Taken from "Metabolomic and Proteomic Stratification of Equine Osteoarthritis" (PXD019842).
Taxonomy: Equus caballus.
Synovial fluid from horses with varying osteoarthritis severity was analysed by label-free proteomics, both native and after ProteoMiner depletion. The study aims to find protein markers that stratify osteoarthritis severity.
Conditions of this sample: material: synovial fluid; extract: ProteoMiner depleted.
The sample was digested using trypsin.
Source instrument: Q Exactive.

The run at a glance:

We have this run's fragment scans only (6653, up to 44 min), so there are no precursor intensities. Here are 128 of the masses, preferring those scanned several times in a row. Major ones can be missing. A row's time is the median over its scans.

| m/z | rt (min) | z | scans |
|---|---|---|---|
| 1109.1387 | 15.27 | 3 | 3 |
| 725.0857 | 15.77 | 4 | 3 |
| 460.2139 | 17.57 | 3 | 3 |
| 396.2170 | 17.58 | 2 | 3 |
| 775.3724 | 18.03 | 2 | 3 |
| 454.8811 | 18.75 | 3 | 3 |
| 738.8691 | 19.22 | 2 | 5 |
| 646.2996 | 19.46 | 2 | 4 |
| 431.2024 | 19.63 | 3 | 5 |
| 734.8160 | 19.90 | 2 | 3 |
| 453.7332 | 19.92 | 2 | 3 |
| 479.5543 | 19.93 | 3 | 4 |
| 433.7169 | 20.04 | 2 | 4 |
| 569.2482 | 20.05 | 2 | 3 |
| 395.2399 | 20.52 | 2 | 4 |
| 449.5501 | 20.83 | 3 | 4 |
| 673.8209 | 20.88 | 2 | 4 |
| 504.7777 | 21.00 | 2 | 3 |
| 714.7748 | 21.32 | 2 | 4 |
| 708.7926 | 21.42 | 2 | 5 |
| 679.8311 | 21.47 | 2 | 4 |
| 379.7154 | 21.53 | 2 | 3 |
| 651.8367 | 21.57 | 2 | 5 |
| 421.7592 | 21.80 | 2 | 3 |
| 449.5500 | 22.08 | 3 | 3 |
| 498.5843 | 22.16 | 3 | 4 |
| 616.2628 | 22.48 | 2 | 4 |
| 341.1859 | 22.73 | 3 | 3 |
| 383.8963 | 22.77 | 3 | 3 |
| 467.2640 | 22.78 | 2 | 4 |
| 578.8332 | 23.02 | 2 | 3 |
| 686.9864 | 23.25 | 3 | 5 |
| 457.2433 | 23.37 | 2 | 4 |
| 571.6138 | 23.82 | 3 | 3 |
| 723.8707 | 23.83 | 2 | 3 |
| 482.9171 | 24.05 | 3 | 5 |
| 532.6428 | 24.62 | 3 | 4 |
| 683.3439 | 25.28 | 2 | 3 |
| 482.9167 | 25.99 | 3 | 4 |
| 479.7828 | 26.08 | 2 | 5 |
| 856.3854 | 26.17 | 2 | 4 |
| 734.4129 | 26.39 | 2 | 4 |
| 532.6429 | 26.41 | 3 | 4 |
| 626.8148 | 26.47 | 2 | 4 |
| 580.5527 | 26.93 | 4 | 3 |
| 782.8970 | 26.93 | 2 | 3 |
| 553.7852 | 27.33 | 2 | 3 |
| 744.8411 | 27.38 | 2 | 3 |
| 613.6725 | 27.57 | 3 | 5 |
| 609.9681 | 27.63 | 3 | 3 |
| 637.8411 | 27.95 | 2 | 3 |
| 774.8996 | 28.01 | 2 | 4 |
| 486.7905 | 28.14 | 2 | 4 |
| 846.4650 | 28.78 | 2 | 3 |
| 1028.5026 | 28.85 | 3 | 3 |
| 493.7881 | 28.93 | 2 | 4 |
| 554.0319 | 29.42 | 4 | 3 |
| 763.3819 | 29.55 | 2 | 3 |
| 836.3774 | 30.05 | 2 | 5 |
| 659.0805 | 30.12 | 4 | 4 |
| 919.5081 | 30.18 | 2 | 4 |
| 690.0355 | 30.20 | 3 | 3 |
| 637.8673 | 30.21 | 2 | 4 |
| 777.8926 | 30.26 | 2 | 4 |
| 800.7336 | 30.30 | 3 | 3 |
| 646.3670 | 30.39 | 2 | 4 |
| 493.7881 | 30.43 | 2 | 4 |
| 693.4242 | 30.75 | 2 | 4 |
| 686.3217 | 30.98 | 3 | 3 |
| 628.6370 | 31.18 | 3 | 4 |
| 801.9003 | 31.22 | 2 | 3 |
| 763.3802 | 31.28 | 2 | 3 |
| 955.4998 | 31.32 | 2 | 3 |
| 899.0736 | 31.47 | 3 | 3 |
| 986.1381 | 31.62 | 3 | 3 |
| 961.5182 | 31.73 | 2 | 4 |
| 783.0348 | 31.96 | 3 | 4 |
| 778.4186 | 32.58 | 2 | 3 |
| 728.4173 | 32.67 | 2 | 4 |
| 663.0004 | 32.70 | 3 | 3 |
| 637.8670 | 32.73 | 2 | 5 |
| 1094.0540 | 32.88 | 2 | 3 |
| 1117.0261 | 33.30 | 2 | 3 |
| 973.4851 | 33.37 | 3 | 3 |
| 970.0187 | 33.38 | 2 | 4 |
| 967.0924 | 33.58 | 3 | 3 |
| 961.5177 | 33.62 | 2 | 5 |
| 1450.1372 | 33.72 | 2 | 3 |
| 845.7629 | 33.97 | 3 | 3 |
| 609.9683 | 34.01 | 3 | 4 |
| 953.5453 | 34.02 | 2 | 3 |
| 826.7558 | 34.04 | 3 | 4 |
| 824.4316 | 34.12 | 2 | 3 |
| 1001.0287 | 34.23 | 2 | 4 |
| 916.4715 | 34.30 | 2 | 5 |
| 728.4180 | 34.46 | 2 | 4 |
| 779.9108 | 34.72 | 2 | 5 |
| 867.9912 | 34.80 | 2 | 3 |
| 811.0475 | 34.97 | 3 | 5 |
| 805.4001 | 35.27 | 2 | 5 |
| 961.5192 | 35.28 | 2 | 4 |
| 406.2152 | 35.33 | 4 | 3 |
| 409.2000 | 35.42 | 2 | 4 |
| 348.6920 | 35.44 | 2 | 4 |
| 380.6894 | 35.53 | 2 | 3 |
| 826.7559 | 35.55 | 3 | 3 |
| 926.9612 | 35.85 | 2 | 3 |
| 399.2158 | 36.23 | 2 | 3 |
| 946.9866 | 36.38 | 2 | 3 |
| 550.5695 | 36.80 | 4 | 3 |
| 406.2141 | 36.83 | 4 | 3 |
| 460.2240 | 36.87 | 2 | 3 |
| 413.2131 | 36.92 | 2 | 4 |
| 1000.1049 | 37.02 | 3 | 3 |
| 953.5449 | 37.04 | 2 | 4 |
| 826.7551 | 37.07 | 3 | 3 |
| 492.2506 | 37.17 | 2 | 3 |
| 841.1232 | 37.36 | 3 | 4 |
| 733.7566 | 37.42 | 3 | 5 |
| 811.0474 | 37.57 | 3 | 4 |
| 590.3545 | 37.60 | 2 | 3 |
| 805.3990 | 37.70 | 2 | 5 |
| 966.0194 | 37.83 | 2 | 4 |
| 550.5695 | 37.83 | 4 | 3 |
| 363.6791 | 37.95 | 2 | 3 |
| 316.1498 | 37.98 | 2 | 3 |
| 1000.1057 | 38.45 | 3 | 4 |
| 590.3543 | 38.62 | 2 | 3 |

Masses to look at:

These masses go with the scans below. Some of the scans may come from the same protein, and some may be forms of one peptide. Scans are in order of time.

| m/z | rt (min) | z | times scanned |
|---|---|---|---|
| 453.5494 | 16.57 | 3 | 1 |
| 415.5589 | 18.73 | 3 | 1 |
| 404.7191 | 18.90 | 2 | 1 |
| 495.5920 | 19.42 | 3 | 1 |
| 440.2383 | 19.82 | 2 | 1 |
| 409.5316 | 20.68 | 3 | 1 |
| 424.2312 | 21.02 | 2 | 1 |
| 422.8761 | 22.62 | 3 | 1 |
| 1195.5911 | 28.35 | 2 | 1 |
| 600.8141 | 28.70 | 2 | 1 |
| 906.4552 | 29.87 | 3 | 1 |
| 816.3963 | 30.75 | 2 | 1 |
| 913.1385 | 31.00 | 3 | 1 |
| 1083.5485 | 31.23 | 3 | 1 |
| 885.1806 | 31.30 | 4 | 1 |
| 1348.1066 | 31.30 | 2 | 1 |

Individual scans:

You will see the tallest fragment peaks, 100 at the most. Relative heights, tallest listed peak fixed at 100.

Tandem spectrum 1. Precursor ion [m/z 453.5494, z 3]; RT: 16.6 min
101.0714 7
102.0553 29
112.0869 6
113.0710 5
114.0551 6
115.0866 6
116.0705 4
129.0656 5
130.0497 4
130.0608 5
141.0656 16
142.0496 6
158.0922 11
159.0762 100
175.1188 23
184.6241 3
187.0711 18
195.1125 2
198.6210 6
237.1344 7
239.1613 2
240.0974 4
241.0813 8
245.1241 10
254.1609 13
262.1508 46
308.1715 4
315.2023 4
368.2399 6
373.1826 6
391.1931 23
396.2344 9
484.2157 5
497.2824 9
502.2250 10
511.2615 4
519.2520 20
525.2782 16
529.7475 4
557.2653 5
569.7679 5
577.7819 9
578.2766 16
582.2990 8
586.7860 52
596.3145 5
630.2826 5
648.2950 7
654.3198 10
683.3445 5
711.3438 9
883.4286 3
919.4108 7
Peptide matches:
* DAPRAAEEQESR, 0.99
Identified fragments: y(1) +R (175.1188), y(2) +S (262.1508), y(3) +E (391.1931), y(4) +Q (519.2520), y(5) +E (648.2950), y(8) +AAE (919.4108), y(10)(2+) +PR (586.7860), b(2) +DA (187.0711), b(5) +PRA (511.2615), b(6) +A (582.2990), b(7) +E (711.3438), y(1)-NH3 (158.0922), y(2)-NH3 (245.1241), y(3)-H2O (373.1826), y(4)-NH3 (502.2250), y(5)-H2O (630.2826), y(9)-NH3(2+) (529.7475), y(10)-H2O(2+) (577.7819), y(10)-NH3(2+) (578.2766), a(2) (159.0762), a(7) (683.3445), internal-PR (254.1609), internal-APRA (396.2344), internal-PRAAE (525.2782), internal-PRAAEE (654.3198), imm Q (101.0714), imm E (102.0553), imm R-NH3 (112.0869)

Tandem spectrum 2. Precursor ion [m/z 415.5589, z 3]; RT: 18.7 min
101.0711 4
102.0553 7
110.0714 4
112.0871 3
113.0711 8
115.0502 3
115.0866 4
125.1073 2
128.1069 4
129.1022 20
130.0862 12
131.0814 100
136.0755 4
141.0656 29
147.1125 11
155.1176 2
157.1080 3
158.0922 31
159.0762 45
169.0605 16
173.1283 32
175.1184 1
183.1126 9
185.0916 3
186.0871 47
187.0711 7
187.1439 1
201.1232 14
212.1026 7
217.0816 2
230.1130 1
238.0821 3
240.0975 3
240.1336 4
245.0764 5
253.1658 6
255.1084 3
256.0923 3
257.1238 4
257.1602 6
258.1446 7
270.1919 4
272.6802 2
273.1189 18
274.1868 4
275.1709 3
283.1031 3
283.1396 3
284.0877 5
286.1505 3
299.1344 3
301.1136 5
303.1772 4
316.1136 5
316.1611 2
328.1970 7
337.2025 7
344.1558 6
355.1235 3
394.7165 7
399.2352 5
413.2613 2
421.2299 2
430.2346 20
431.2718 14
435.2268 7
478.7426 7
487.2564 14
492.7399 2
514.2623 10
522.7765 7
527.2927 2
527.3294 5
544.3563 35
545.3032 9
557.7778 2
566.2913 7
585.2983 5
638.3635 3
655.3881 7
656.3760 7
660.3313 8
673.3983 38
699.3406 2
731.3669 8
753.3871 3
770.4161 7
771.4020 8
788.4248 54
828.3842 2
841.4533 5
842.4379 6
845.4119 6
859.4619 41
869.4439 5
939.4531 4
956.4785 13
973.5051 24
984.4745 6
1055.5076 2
Peptide matches:
* ISANADELRQK, 0.99
Identified fragments: y(1) +K (147.1125), y(2) +Q (275.1709), y(3) +R (431.2718), y(4) +L (544.3563), y(4)(2+) (272.6802), y(5) +E (673.3983), y(5)(2+) (337.2025), y(6) +D (788.4248), y(6)(2+) (394.7165), y(7) +A (859.4619), y(7)(2+) (430.2346), y(8) +N (973.5051), y(8)(2+) (487.2564), y(9)(2+) +A (522.7765), y(10)(2+) +S (566.2913), b(2) +IS (201.1232), y(1)-H2O (129.1022), y(1)-NH3 (130.0862), y(2)-H2O (257.1602), y(2)-NH3 (258.1446), y(3)-H2O (413.2613), y(4)-NH3 (527.3294), y(5)-H2O (655.3881), y(5)-NH3 (656.3760), y(5)-H2O(2+) (328.1970), y(6)-H2O (770.4161), y(6)-NH3 (771.4020), y(7)-H2O (841.4533), y(7)-NH3 (842.4379), y(7)-H2O(2+) (421.2299), y(8)-NH3 (956.4785), y(8)-NH3(2+) (478.7426), y(9)-NH3(2+) (514.2623), y(10)-NH3(2+) (557.7778), b(2)-H2O (183.1126), a(2) (173.1283), internal-SA-CO (131.0814), internal-SA-H2O (141.0656), internal-AN-CO (158.0922), internal-SA (159.0762), internal-AN (186.0871), internal-AD (187.0711), internal-DE-CO (217.0816), internal-DE (245.0764), internal-SAN-H2O (255.1084), internal-ANA (257.1238), internal-LR (270.1919), internal-SAN (273.1189), internal-NAD (301.1136), internal-ADE (316.1136), internal-SANA (344.1558), internal-ELR (399.2352), internal-ELRQ (527.2927), imm Q (101.0711), imm E (102.0553), imm R-NH3 (112.0871)

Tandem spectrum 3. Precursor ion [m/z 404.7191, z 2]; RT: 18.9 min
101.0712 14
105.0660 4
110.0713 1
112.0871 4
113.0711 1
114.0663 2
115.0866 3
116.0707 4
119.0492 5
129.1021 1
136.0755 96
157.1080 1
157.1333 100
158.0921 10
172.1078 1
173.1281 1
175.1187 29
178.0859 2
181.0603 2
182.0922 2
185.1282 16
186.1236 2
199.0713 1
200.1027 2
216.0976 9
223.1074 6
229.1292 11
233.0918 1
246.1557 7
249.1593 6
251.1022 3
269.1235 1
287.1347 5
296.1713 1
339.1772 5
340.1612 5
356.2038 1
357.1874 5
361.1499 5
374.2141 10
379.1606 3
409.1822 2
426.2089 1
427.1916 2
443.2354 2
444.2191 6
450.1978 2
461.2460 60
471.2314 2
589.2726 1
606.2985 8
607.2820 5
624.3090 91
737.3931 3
Peptide matches:
* ALYSQAR, 0.99
Identified fragments: y(1) +R (175.1187), y(2) +A (246.1557), y(3) +Q (374.2141), y(4) +S (461.2460), y(5) +Y (624.3090), y(6) +L (737.3931), b(2) +AL (185.1282), y(1)-H2O (157.1080), y(1)-NH3 (158.0921), y(2)-NH3 (229.1292), y(3)-H2O (356.2038), y(3)-NH3 (357.1874), y(4)-H2O (443.2354), y(4)-NH3 (444.2191), y(5)-H2O (606.2985), y(5)-NH3 (607.2820), a(2) (157.1333), internal-QA-CO (172.1078), internal-QA (200.1027), internal-SQ (216.0976), internal-YS-CO (223.1074), internal-YS-H2O (233.0918), internal-YS (251.1022), internal-SQA-H2O (269.1235), internal-SQA (287.1347), internal-YSQ-H2O (361.1499), internal-YSQ (379.1606), internal-YSQA (450.1978), imm Q (101.0712), imm R-NH3 (112.0871), imm Y (136.0755)

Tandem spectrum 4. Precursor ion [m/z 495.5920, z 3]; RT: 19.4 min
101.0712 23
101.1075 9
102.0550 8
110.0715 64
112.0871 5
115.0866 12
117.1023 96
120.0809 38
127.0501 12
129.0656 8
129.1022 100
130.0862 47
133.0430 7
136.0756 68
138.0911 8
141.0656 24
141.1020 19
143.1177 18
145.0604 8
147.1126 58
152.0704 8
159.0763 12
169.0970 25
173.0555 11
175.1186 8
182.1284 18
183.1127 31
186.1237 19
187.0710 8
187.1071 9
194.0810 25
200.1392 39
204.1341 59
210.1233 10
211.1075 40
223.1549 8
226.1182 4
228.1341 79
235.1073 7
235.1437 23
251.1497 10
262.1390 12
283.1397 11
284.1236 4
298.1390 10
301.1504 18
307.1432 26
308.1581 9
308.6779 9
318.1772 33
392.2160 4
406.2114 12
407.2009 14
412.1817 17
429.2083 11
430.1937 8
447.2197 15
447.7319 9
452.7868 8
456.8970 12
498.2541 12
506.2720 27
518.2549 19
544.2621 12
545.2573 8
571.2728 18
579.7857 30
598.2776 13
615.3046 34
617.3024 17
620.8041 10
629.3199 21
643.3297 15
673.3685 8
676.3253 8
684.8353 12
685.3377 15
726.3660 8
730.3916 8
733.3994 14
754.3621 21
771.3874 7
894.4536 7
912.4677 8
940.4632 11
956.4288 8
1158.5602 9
Peptide matches:
* VQVYSRHPAENGK, 0.99
Identified fragments: y(1) +K (147.1126), y(2) +G (204.1341), y(3) +N (318.1772), y(4) +E (447.2197), y(5) +A (518.2549), y(6) +P (615.3046), y(6)(2+) (308.1581), y(9)(2+) +SRH (498.2541), y(10) +Y (1158.5602), y(10)(2+) (579.7857), y(11)(2+) +V (629.3199), b(2) +VQ (228.1341), b(6) (733.3994), y(1)-H2O (129.1022), y(1)-NH3 (130.0862), y(2)-H2O (186.1237), y(2)-NH3 (187.1071), y(3)-NH3 (301.1504), y(4)-H2O (429.2083), y(4)-NH3 (430.1937), y(6)-NH3 (598.2776), y(10)-NH3(2+) (571.2728), y(11)-NH3(2+) (620.8041), y(12)-NH3(2+) (684.8353), b(2)-H2O (210.1233), b(2)-NH3 (211.1075), a(2) (200.1392), internal-PA-CO (141.1020), internal-PA (169.0970), internal-PAE (298.1390), internal-YSR (407.2009), internal-PAEN (412.1817), internal-VYSR (506.2720), internal-YSRH (544.2621), imm Q (101.0712), imm K (101.1075), imm E (102.0550), imm H (110.0715), imm R-NH3 (112.0871), imm Y (136.0756), y(12)-NH3(2+) 13C (685.3377)

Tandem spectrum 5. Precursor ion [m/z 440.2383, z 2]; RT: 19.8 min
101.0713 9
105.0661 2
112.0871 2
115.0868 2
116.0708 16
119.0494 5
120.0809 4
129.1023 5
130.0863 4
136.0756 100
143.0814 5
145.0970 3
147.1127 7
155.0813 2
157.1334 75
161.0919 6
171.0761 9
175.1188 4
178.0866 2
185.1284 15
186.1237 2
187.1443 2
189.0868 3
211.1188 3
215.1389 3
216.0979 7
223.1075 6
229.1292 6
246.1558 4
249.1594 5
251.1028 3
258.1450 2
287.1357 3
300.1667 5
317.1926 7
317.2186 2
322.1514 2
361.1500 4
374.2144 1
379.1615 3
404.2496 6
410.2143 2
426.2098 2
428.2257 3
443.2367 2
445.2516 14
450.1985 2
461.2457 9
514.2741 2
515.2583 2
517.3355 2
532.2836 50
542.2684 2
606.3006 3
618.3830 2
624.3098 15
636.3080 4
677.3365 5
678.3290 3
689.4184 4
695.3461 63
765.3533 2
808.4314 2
Compared with scan 3, the neutral mass is about 71.04 Da heavier. Recurring here: that scan's b(2). Shifted by that mass: that scan's y(1) to 246.1558 (y(2) here), y(2) to 317.1926 (y(3) here), y(3) to 445.2516 (y(4) here), y(4) to 532.2836 (y(5) here), y(5) to 695.3461 (y(6) here).
Peptide matches:
* ALYSQARA, 0.99
Identified fragments: y(2) +RA (246.1558), y(3) +A (317.1926), y(4) +Q (445.2516), y(5) +S (532.2836), y(6) +Y (695.3461), y(7) +L (808.4314), b(2) +AL (185.1284), y(2)-NH3 (229.1292), y(3)-NH3 (300.1667), y(4)-NH3 (428.2257), y(5)-H2O (514.2741), y(5)-NH3 (515.2583), y(6)-H2O (677.3365), a(2) (157.1334), internal-SQ (216.0979), internal-YS-CO (223.1075), internal-YS (251.1028), internal-SQA (287.1357), internal-YSQ-H2O (361.1500), internal-YSQ (379.1615), internal-SQAR (443.2367), internal-YSQA (450.1985), imm Q (101.0713), imm R-NH3 (112.0871), imm Y (136.0756)

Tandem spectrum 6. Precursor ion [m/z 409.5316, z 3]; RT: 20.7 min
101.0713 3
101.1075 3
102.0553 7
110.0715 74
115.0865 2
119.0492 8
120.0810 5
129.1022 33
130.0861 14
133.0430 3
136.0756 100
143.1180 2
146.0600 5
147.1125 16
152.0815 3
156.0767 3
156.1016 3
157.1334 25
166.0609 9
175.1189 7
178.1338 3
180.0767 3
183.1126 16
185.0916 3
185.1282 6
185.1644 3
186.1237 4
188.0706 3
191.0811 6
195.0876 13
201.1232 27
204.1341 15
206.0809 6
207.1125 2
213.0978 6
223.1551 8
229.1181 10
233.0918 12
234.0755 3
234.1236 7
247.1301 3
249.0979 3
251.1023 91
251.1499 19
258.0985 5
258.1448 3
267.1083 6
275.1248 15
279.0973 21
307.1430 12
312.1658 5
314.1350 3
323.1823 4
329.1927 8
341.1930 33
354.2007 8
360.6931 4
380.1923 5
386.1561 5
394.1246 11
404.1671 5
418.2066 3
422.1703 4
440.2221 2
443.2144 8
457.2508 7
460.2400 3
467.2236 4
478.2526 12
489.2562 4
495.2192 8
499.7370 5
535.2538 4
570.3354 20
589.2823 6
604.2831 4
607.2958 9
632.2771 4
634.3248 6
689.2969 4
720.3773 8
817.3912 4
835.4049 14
Peptide matches:
* LDYDLEHHGK, 0.99
Identified fragments: y(1) +K (147.1125), y(2) +G (204.1341), y(3) +H (341.1930), y(4) +H (478.2526), y(5) +E (607.2958), y(6) +L (720.3773), y(6)(2+) (360.6931), y(7) +D (835.4049), y(7)(2+) (418.2066), y(8)(2+) +Y (499.7370), b(2) +LD (229.1181), y(1)-H2O (129.1022), y(1)-NH3 (130.0861), y(2)-H2O (186.1237), y(3)-H2O (323.1823), y(4)-H2O (460.2400), y(5)-H2O (589.2823), y(7)-H2O (817.3912), a(2) (201.1232), internal-LEH (380.1923), internal-EHH-H2O (386.1561), internal-DYD (394.1246), internal-EHH (404.1671), internal-DLEH (495.2192), imm K (101.1075), imm E (102.0553), imm H (110.0715), imm Y (136.0756)

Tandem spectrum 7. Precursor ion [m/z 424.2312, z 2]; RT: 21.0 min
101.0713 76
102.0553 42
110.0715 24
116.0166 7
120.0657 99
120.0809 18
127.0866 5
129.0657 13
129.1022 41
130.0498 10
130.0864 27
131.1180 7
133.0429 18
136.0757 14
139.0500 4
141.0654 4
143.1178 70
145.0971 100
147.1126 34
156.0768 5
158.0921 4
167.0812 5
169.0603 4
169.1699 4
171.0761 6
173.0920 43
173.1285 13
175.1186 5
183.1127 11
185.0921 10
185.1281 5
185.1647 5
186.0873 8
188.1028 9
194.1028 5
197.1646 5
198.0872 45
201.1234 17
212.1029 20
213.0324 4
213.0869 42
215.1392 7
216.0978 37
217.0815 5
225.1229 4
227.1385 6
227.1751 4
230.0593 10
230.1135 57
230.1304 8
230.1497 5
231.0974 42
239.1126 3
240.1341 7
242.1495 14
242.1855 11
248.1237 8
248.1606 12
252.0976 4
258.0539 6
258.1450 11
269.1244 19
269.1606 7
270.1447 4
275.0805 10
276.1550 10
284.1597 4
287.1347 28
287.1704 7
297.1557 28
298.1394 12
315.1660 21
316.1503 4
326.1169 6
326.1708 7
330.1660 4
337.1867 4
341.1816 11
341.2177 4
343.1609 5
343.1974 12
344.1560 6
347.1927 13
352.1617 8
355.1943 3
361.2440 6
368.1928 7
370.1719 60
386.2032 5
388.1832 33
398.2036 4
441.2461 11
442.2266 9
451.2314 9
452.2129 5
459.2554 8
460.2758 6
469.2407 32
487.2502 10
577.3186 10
Peptide matches:
* TANTVIQT, 0.99
Identified fragments: y(1) +T (120.0657), y(2) +Q (248.1237), y(4) +VI (460.2758), b(2) +TA (173.0920), b(3) +N (287.1347), b(4) +T (388.1832), b(5) +V (487.2502), y(1)-H2O (102.0553), y(2)-H2O (230.1135), y(2)-NH3 (231.0974), y(3)-H2O (343.1974), b(3)-H2O (269.1244), b(4)-H2O (370.1719), b(5)-H2O (469.2407), a(2) (145.0971), a(5) (459.2554), internal-NTV-H2O (297.1557), internal-NTV (315.1660), internal-VIQ (341.2177), internal-ANTV (386.2032), imm Q (101.0713)

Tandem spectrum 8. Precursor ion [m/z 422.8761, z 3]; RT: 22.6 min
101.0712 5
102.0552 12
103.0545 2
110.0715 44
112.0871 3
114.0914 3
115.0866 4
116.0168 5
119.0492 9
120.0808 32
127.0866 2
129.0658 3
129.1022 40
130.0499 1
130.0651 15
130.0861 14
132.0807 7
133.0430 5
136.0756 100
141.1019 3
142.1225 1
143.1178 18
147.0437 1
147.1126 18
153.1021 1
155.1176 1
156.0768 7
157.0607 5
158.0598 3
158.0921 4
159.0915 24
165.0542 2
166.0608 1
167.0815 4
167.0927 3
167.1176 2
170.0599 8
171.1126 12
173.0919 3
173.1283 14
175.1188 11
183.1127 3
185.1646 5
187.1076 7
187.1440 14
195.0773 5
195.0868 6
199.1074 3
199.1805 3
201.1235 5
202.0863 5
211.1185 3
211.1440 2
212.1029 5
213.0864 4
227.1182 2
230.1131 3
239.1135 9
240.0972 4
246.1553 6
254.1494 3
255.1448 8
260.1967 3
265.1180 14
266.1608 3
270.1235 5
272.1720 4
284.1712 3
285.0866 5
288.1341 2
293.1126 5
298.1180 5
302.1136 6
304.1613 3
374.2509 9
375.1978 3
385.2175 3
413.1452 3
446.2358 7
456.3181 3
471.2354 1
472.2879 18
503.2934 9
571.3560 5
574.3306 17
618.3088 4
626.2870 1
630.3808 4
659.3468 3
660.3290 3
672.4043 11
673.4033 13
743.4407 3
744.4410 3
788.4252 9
Peptide matches:
* YEWDVAEARK, 0.99
Identified fragments: y(1) +K (147.1126), y(3) +AR (374.2509), y(4) +E (503.2934), y(5) +A (574.3306), y(6) +V (673.4033), y(7) +D (788.4252), b(2) +YE (293.1126), y(1)-H2O (129.1022), y(1)-NH3 (130.0861), a(2) (265.1180), imm E (102.0552), imm R-NH3 (112.0871), imm Y (136.0756), imm W (159.0915)

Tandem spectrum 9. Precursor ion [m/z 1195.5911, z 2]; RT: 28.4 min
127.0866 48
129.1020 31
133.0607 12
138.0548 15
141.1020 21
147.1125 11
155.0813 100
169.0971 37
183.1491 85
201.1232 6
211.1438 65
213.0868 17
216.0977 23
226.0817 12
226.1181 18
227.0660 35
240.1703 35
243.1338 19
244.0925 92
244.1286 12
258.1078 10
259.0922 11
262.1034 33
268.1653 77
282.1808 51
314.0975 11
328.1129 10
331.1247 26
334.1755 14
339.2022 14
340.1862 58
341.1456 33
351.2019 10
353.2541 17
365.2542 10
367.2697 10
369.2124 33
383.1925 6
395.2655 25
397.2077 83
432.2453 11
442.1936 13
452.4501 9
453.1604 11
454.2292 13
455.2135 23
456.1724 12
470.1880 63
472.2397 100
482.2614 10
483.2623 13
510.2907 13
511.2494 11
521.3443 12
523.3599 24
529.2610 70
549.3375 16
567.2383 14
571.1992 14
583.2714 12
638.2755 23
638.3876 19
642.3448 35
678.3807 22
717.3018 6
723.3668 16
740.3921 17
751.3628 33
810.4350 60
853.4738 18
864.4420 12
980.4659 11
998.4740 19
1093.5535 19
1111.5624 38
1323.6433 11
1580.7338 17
Peptide matches:
* EESQDKPLALPDQEPALGPLEN, 0.99
Identified fragments: y(1) +N (133.0607), y(2) +E (262.1034), y(4) +PL (472.2397), y(5) +G (529.2610), y(6) +L (642.3448), y(8) +PA (810.4350), b(2) +EE (259.0922), b(6) (717.3018), b(9) +PLA (998.4740), b(10) +L (1111.5624), b(12) +PD (1323.6433), b(14) +QE (1580.7338), y(2)-H2O (244.0925), y(4)-H2O (454.2292), y(4)-NH3 (455.2135), y(5)-H2O (511.2494), b(3)-H2O (328.1129), b(4)-H2O (456.1724), b(5)-H2O (571.1992), b(9)-H2O (980.4659), b(10)-H2O (1093.5535), internal-LGP (268.1653), internal-PLA (282.1808), internal-SQD (331.1247), internal-PALG (339.2022), internal-PLE (340.1862), internal-PDQ (341.1456), internal-PLAL (395.2655), internal-ALPD (397.2077), internal-PDQE (470.1880), internal-PALGPL (549.3375), internal-PDQEP (567.2383), internal-PDQEPA (638.2755)

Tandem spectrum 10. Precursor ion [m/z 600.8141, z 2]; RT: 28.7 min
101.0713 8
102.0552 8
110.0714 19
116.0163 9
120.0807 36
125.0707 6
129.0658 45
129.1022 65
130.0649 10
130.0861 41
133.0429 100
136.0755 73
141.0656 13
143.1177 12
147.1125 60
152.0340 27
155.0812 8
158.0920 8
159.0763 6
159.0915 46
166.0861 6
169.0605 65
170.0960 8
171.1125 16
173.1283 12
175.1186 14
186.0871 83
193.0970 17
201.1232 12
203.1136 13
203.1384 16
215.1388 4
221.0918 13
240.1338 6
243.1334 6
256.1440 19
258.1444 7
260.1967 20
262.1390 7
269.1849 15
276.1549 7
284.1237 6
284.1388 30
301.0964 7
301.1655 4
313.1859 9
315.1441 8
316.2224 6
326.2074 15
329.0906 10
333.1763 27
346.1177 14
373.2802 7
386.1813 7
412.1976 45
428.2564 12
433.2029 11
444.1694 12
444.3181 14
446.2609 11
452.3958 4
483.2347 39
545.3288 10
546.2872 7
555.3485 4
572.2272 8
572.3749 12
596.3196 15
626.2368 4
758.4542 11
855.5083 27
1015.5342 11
Peptide matches:
* GQC[Carbamidomethyl]PWQALLK, 0.99
Identified fragments: y(1) +K (147.1125), y(2) +L (260.1967), y(3) +L (373.2802), y(4) +A (444.3181), y(5) +Q (572.3749), y(6) +W (758.4542), y(7) +P (855.5083), y(7)(2+) (428.2564), y(8) +C[Carbamidomethyl] (1015.5342), b(2) +GQ (186.0871), b(3) +C[Carbamidomethyl] (346.1177), y(1)-H2O (129.1022), y(1)-NH3 (130.0861), y(5)-NH3 (555.3485), b(2)-NH3 (169.0605), b(3)-NH3 (329.0906), a(2) (158.0920), internal-QAL (313.1859), internal-WQA (386.1813), internal-PWQ (412.1976), internal-C[Carbamidomethyl]PW (444.1694), internal-PWQA (483.2347), internal-QC[Carbamidomethyl]PW (572.2272), internal-PWQAL (596.3196), imm Q (101.0713), imm C(cam) (133.0429), imm W (159.0915)

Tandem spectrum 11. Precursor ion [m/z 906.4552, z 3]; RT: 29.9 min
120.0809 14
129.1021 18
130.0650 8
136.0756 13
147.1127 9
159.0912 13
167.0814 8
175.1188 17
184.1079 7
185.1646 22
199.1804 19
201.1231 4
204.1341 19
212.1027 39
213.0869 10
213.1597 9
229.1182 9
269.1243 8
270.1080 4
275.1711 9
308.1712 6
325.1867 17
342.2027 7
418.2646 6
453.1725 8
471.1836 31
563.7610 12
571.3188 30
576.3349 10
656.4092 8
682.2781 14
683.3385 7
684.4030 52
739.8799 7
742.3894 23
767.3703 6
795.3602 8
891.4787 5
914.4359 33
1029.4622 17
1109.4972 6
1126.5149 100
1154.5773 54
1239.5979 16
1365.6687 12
Peptide matches:
* ARTLEIPGNSDPNIIPDGDFSSFVR, 0.90
Identified fragments: y(1) +R (175.1188), y(6) (742.3894), y(8) +GD (914.4359), y(9) +D (1029.4622), y(10) +P (1126.5149), y(10)(2+) (563.7610), y(11) +I (1239.5979), b(5) (571.3188), b(6) +I (684.4030), b(11) (1154.5773), b(13) +PN (1365.6687), b(13)(2+) (683.3385), b(14)(2+) +I (739.8799), y(10)-NH3 (1109.4972), a(6) (656.4092), internal-PN-CO (184.1079), internal-PN (212.1027), internal-DP (213.0869), internal-PGN (269.1243), internal-PDG (270.1080), internal-PNI (325.1867), internal-PGNSD (471.1836), imm F (120.0809)

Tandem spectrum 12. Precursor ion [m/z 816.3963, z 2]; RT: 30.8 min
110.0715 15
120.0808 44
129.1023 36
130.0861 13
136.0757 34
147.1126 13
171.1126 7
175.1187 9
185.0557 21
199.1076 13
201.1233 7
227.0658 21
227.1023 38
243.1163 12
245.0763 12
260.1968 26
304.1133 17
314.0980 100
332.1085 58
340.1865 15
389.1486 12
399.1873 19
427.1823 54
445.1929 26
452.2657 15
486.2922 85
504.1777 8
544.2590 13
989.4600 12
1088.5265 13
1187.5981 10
Peptide matches:
* [Acetyl]-SDSLVVC[Carbamidomethyl]EVDPELK, 0.99
Identified fragments: y(1) +K (147.1126), y(2) +L (260.1968), y(4) +PE (486.2922), y(8) (989.4600), y(9) +V (1088.5265), y(10) +V (1187.5981), b(2) +[Acetyl]-SD (245.0763), b(3) +S (332.1085), b(4) +L (445.1929), b(5) +V (544.2590), y(1)-H2O (129.1023), y(1)-NH3 (130.0861), b(2)-H2O (227.0658), b(3)-H2O (314.0980), b(4)-H2O (427.1823), a(3) (304.1133), internal-PE-CO (199.1076), internal-SL (201.1233), internal-PE (227.1023), internal-PEL (340.1865), internal-VC[Carbamidomethyl]E (389.1486), internal-C[Carbamidomethyl]EVD (504.1777)

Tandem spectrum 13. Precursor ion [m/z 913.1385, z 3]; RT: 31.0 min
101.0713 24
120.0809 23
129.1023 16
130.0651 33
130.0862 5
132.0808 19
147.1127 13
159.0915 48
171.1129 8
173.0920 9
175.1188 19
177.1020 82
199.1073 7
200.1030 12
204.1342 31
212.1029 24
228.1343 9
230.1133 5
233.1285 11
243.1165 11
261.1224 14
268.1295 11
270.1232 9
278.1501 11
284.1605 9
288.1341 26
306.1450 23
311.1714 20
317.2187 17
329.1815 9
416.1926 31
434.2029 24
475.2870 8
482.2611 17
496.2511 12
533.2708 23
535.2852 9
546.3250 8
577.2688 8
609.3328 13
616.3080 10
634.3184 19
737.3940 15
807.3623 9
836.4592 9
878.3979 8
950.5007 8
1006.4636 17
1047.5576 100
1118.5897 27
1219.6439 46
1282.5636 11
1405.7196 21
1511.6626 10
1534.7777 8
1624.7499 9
Peptide matches:
* [Carbamidomethyl]-FTQVTPTSLTAQWTAPNVQLTGYR, 0.75
* something else, 0.25
Identified fragments: y(1) +R (175.1188), y(4) +TGY (496.2511), y(5) +L (609.3328), y(6) +Q (737.3940), y(7) +V (836.4592), y(8) +N (950.5007), y(9) +P (1047.5576), y(10) +A (1118.5897), y(11) +T (1219.6439), y(12) +W (1405.7196), b(2) +[Carbamidomethyl]-FT (306.1450), b(3) +Q (434.2029), b(4) +V (533.2708), b(5) +T (634.3184), b(2)-H2O (288.1341), b(3)-H2O (416.1926), b(5)-H2O (616.3080), a(1) (177.1020), a(2) (278.1501), internal-TP-CO (171.1129), internal-TA (173.0920), internal-TP (199.1073), internal-AQ (200.1030), internal-PN (212.1029), internal-QV (228.1343), internal-TQ (230.1133), internal-PNV (311.1714), internal-TQV (329.1815), imm Q (101.0713), imm F (120.0809), imm W (159.0915)

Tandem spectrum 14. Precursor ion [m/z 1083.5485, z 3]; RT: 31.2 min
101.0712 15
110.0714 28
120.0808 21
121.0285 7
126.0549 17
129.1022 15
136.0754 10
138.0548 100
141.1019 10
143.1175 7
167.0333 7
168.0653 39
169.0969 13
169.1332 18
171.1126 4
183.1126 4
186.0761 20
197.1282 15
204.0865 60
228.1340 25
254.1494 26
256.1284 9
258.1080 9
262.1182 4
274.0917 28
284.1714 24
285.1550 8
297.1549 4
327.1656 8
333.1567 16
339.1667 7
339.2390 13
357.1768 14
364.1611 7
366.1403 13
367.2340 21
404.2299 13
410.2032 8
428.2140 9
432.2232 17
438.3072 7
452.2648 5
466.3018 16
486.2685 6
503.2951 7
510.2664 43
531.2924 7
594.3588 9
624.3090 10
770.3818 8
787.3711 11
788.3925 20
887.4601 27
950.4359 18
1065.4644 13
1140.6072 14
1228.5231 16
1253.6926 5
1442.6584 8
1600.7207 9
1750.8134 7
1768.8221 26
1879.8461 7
Peptide matches:
* VGFGAVQEVPVGLVQPASATLYDYYNPEHK, 0.99
Identified fragments: y(2) +HK (284.1714), y(4) +PE (510.2664), y(5) +N (624.3090), y(6) +Y (787.3711), y(7) +Y (950.4359), y(8) +D (1065.4644), y(9) +Y (1228.5231), y(11) +TL (1442.6584), y(13) +SA (1600.7207), y(15) +PA (1768.8221), b(5) (432.2232), b(6) +V (531.2924), b(8) +QE (788.3925), b(9) +V (887.4601), b(12) +PVG (1140.6072), b(13) +L (1253.6926), y(15)-H2O (1750.8134), y(16)-NH3 (1879.8461), b(8)-H2O (770.3818), a(2) (129.1022), a(5) (404.2299), a(6) (503.2951), internal-GAV (228.1340), internal-PVG (254.1494), internal-PAS (256.1284), internal-GFG (262.1182), internal-QPA (297.1549), internal-PASA (327.1656), internal-GFGA (333.1567), internal-VQE-H2O (339.1667), internal-VQE (357.1768), internal-PEH (364.1611), internal-PVGL (367.2340), internal-AVQE (428.2140), internal-PVGLV (466.3018), internal-PVGLVQ (594.3588), imm Q (101.0712), imm H (110.0714), imm F (120.0808), imm Y (136.0754)

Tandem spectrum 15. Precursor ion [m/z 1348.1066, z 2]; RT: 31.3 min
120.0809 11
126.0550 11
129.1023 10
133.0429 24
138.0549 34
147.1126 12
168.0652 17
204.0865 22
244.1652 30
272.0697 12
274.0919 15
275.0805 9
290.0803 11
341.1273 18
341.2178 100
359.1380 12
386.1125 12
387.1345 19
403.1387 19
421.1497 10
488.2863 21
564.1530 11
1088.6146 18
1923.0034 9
Peptide matches:
* EC[Carbamidomethyl]GGC[Carbamidomethyl]PTC[Carbamidomethyl]PEC[Carbamidomethyl]LSVGPSVFIFPPK, 0.90
Identified fragments: y(1) +K (147.1126), y(2) +P (244.1652), y(3) +P (341.2178), y(4) +F (488.2863), y(10) (1088.6146), b(2) +EC[Carbamidomethyl] (290.0803), b(5) +GGC[Carbamidomethyl] (564.1530), y(1)-H2O (129.1023), b(2)-H2O (272.0697), b(4)-H2O (386.1125), internal-C[Carbamidomethyl]GG (275.0805), internal-C[Carbamidomethyl]PT-H2O (341.1273), internal-C[Carbamidomethyl]PT (359.1380), internal-C[Carbamidomethyl]PE (387.1345), imm F (120.0809), imm C(cam) (133.0429)

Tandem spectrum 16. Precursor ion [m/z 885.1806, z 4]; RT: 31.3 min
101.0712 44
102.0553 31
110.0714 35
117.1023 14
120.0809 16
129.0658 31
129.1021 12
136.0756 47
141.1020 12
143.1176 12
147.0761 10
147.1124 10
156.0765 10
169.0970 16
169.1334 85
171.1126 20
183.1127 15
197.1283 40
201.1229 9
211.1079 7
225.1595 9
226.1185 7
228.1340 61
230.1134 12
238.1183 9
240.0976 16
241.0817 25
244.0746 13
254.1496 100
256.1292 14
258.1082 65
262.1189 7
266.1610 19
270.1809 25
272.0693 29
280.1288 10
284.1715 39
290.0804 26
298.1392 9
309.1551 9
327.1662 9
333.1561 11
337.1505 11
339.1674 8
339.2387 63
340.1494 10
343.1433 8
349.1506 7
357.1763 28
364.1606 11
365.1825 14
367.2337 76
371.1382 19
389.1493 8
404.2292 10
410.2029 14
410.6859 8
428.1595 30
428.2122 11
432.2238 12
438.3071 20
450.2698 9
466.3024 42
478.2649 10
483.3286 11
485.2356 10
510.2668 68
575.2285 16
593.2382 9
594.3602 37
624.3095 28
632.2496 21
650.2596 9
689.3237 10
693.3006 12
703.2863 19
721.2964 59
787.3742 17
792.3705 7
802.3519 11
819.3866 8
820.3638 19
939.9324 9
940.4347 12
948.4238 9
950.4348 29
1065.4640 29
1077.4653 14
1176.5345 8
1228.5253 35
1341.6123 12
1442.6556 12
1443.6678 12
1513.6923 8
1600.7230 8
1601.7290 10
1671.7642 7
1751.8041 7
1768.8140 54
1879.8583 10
Relative to scan 14, the neutral mass is about 289.07 Da heavier. Recurring here: that scan's y(5), y(6), y(7), y(8), y(9), y(11), y(13) and y(15). Shifted by that mass: that scan's b(5) to 721.2964 (b(7) here), b(6) to 820.3638 (b(8) here), b(8) to 1077.4653 (b(10) here), b(9) to 1176.5345 (b(11) here).
Peptide matches:
* EC[Carbamidomethyl]VGFGAVQEVPVGLVQPASATLYDYYNPEHK, 0.99
Identified fragments: y(1) +K (147.1124), y(2) +H (284.1715), y(4) +PE (510.2668), y(5) +N (624.3095), y(6) +Y (787.3742), y(7) +Y (950.4348), y(8) +D (1065.4640), y(9) +Y (1228.5253), y(10) +L (1341.6123), y(11) +T (1442.6556), y(12) +A (1513.6923), y(13) +S (1600.7230), y(14) +A (1671.7642), y(15) +P (1768.8140), b(2) +EC[Carbamidomethyl] (290.0804), b(3) +V (389.1493), b(5) +GF (593.2382), b(6) +G (650.2596), b(7) +A (721.2964), b(8) +V (820.3638), b(9) +Q (948.4238), b(10) +E (1077.4653), b(11) +V (1176.5345), y(1)-H2O (129.1021), y(2)-H2O (266.1610), y(15)-NH3 (1751.8041), y(16)-NH3 (1879.8583), y(16)-H2O(2+) (939.9324), y(16)-NH3(2+) (940.4347), b(2)-H2O (272.0693), b(3)-H2O (371.1382), b(4)-H2O (428.1595), b(5)-H2O (575.2285), b(6)-H2O (632.2496), b(7)-H2O (703.2863), b(8)-H2O (802.3519), a(1) (102.0553), a(7) (693.3006), a(8) (792.3705), internal-GAV (228.1340), internal-ASA (230.1134), internal-PAS-H2O (238.1183), internal-PVG (254.1496), internal-PAS (256.1292), internal-GFG (262.1189), internal-VGL (270.1809), internal-PASA (327.1662), internal-GFGA (333.1561), internal-VQE-H2O (339.1674), internal-VQE (357.1763), internal-PEH (364.1606), internal-PVGL (367.2337), internal-AVQE (428.2122), internal-PVGLV (466.3024), internal-PVGLVQ (594.3602), imm Q (101.0712), imm H (110.0714), imm F (120.0809), imm Y (136.0756), y(11) 13C (1443.6678), y(13) 13C (1601.7290)

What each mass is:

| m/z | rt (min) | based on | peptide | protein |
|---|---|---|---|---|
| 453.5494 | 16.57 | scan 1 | DAPRAAEEQESR | C4a anaphylatoxin (A0A9L0R7H5) |
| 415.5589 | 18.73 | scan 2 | ISANADELRQK | APOA4 |
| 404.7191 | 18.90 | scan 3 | ALYSQAR | ITIH2 |
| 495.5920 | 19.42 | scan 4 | VQVYSRHPAENGK | B2M |
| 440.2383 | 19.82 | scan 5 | ALYSQARA | ITIH2 |
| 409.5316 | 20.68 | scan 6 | LDYDLEHHGK | KNG1 |
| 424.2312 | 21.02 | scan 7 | TANTVIQT | ITIH2 |
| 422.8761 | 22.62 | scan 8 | YEWDVAEARK | EEF2 |
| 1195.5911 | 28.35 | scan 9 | EESQDKPLALPDQEPALGPLEN | APOA4 |
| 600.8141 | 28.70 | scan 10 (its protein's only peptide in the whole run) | GQC[Carbamidomethyl]PWQALLK | Coagulation factor VII (F7ABW7) (rests on one peptide) |
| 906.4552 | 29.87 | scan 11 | ARTLEIPGNSDPNIIPDGDFSSFVR | C4a anaphylatoxin (A0A9L0R7H5) |
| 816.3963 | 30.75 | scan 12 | [Acetyl]-SDSLVVC[Carbamidomethyl]EVDPELK | GMFG |
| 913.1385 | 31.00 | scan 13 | [Carbamidomethyl]-FTQVTPTSLTAQWTAPNVQLTGYR (uncertain) | FN1, if the peptide is right |
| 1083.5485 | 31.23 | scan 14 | VGFGAVQEVPVGLVQPASATLYDYYNPEHK | C4a anaphylatoxin (A0A9L0R7H5) |
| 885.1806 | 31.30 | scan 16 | EC[Carbamidomethyl]VGFGAVQEVPVGLVQPASATLYDYYNPEHK | C4a anaphylatoxin (A0A9L0R7H5) |
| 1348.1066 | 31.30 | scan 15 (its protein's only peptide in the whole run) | EC[Carbamidomethyl]GGC[Carbamidomethyl]PTC[Carbamidomethyl]PEC[Carbamidomethyl]LSVGPSVFIFPPK | Ig-like domain-containing protein (H9GZT5) (rests on one peptide) |

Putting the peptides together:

- Scans 1, 11, 14 and 16: 4 peptides of C4a anaphylatoxin (LOC100059239, A0A9L0R7H5). These scans cover residues 955-979, 1454-1465 and 1534-1565 of its 1744 residues.
- Scans 2 and 9: 2 peptides of Apolipoprotein A-IV (APOA4, A0A5F5PEE6). These scans cover residues 256-266 and 360-381 of its 381 residues.
- Scans 3, 5 and 7: 3 peptides of Inter-alpha-trypsin inhibitor heavy chain 2 (ITIH2, F7DAF6). These scans cover residues 85-92 and 140-147 of its 946 residues.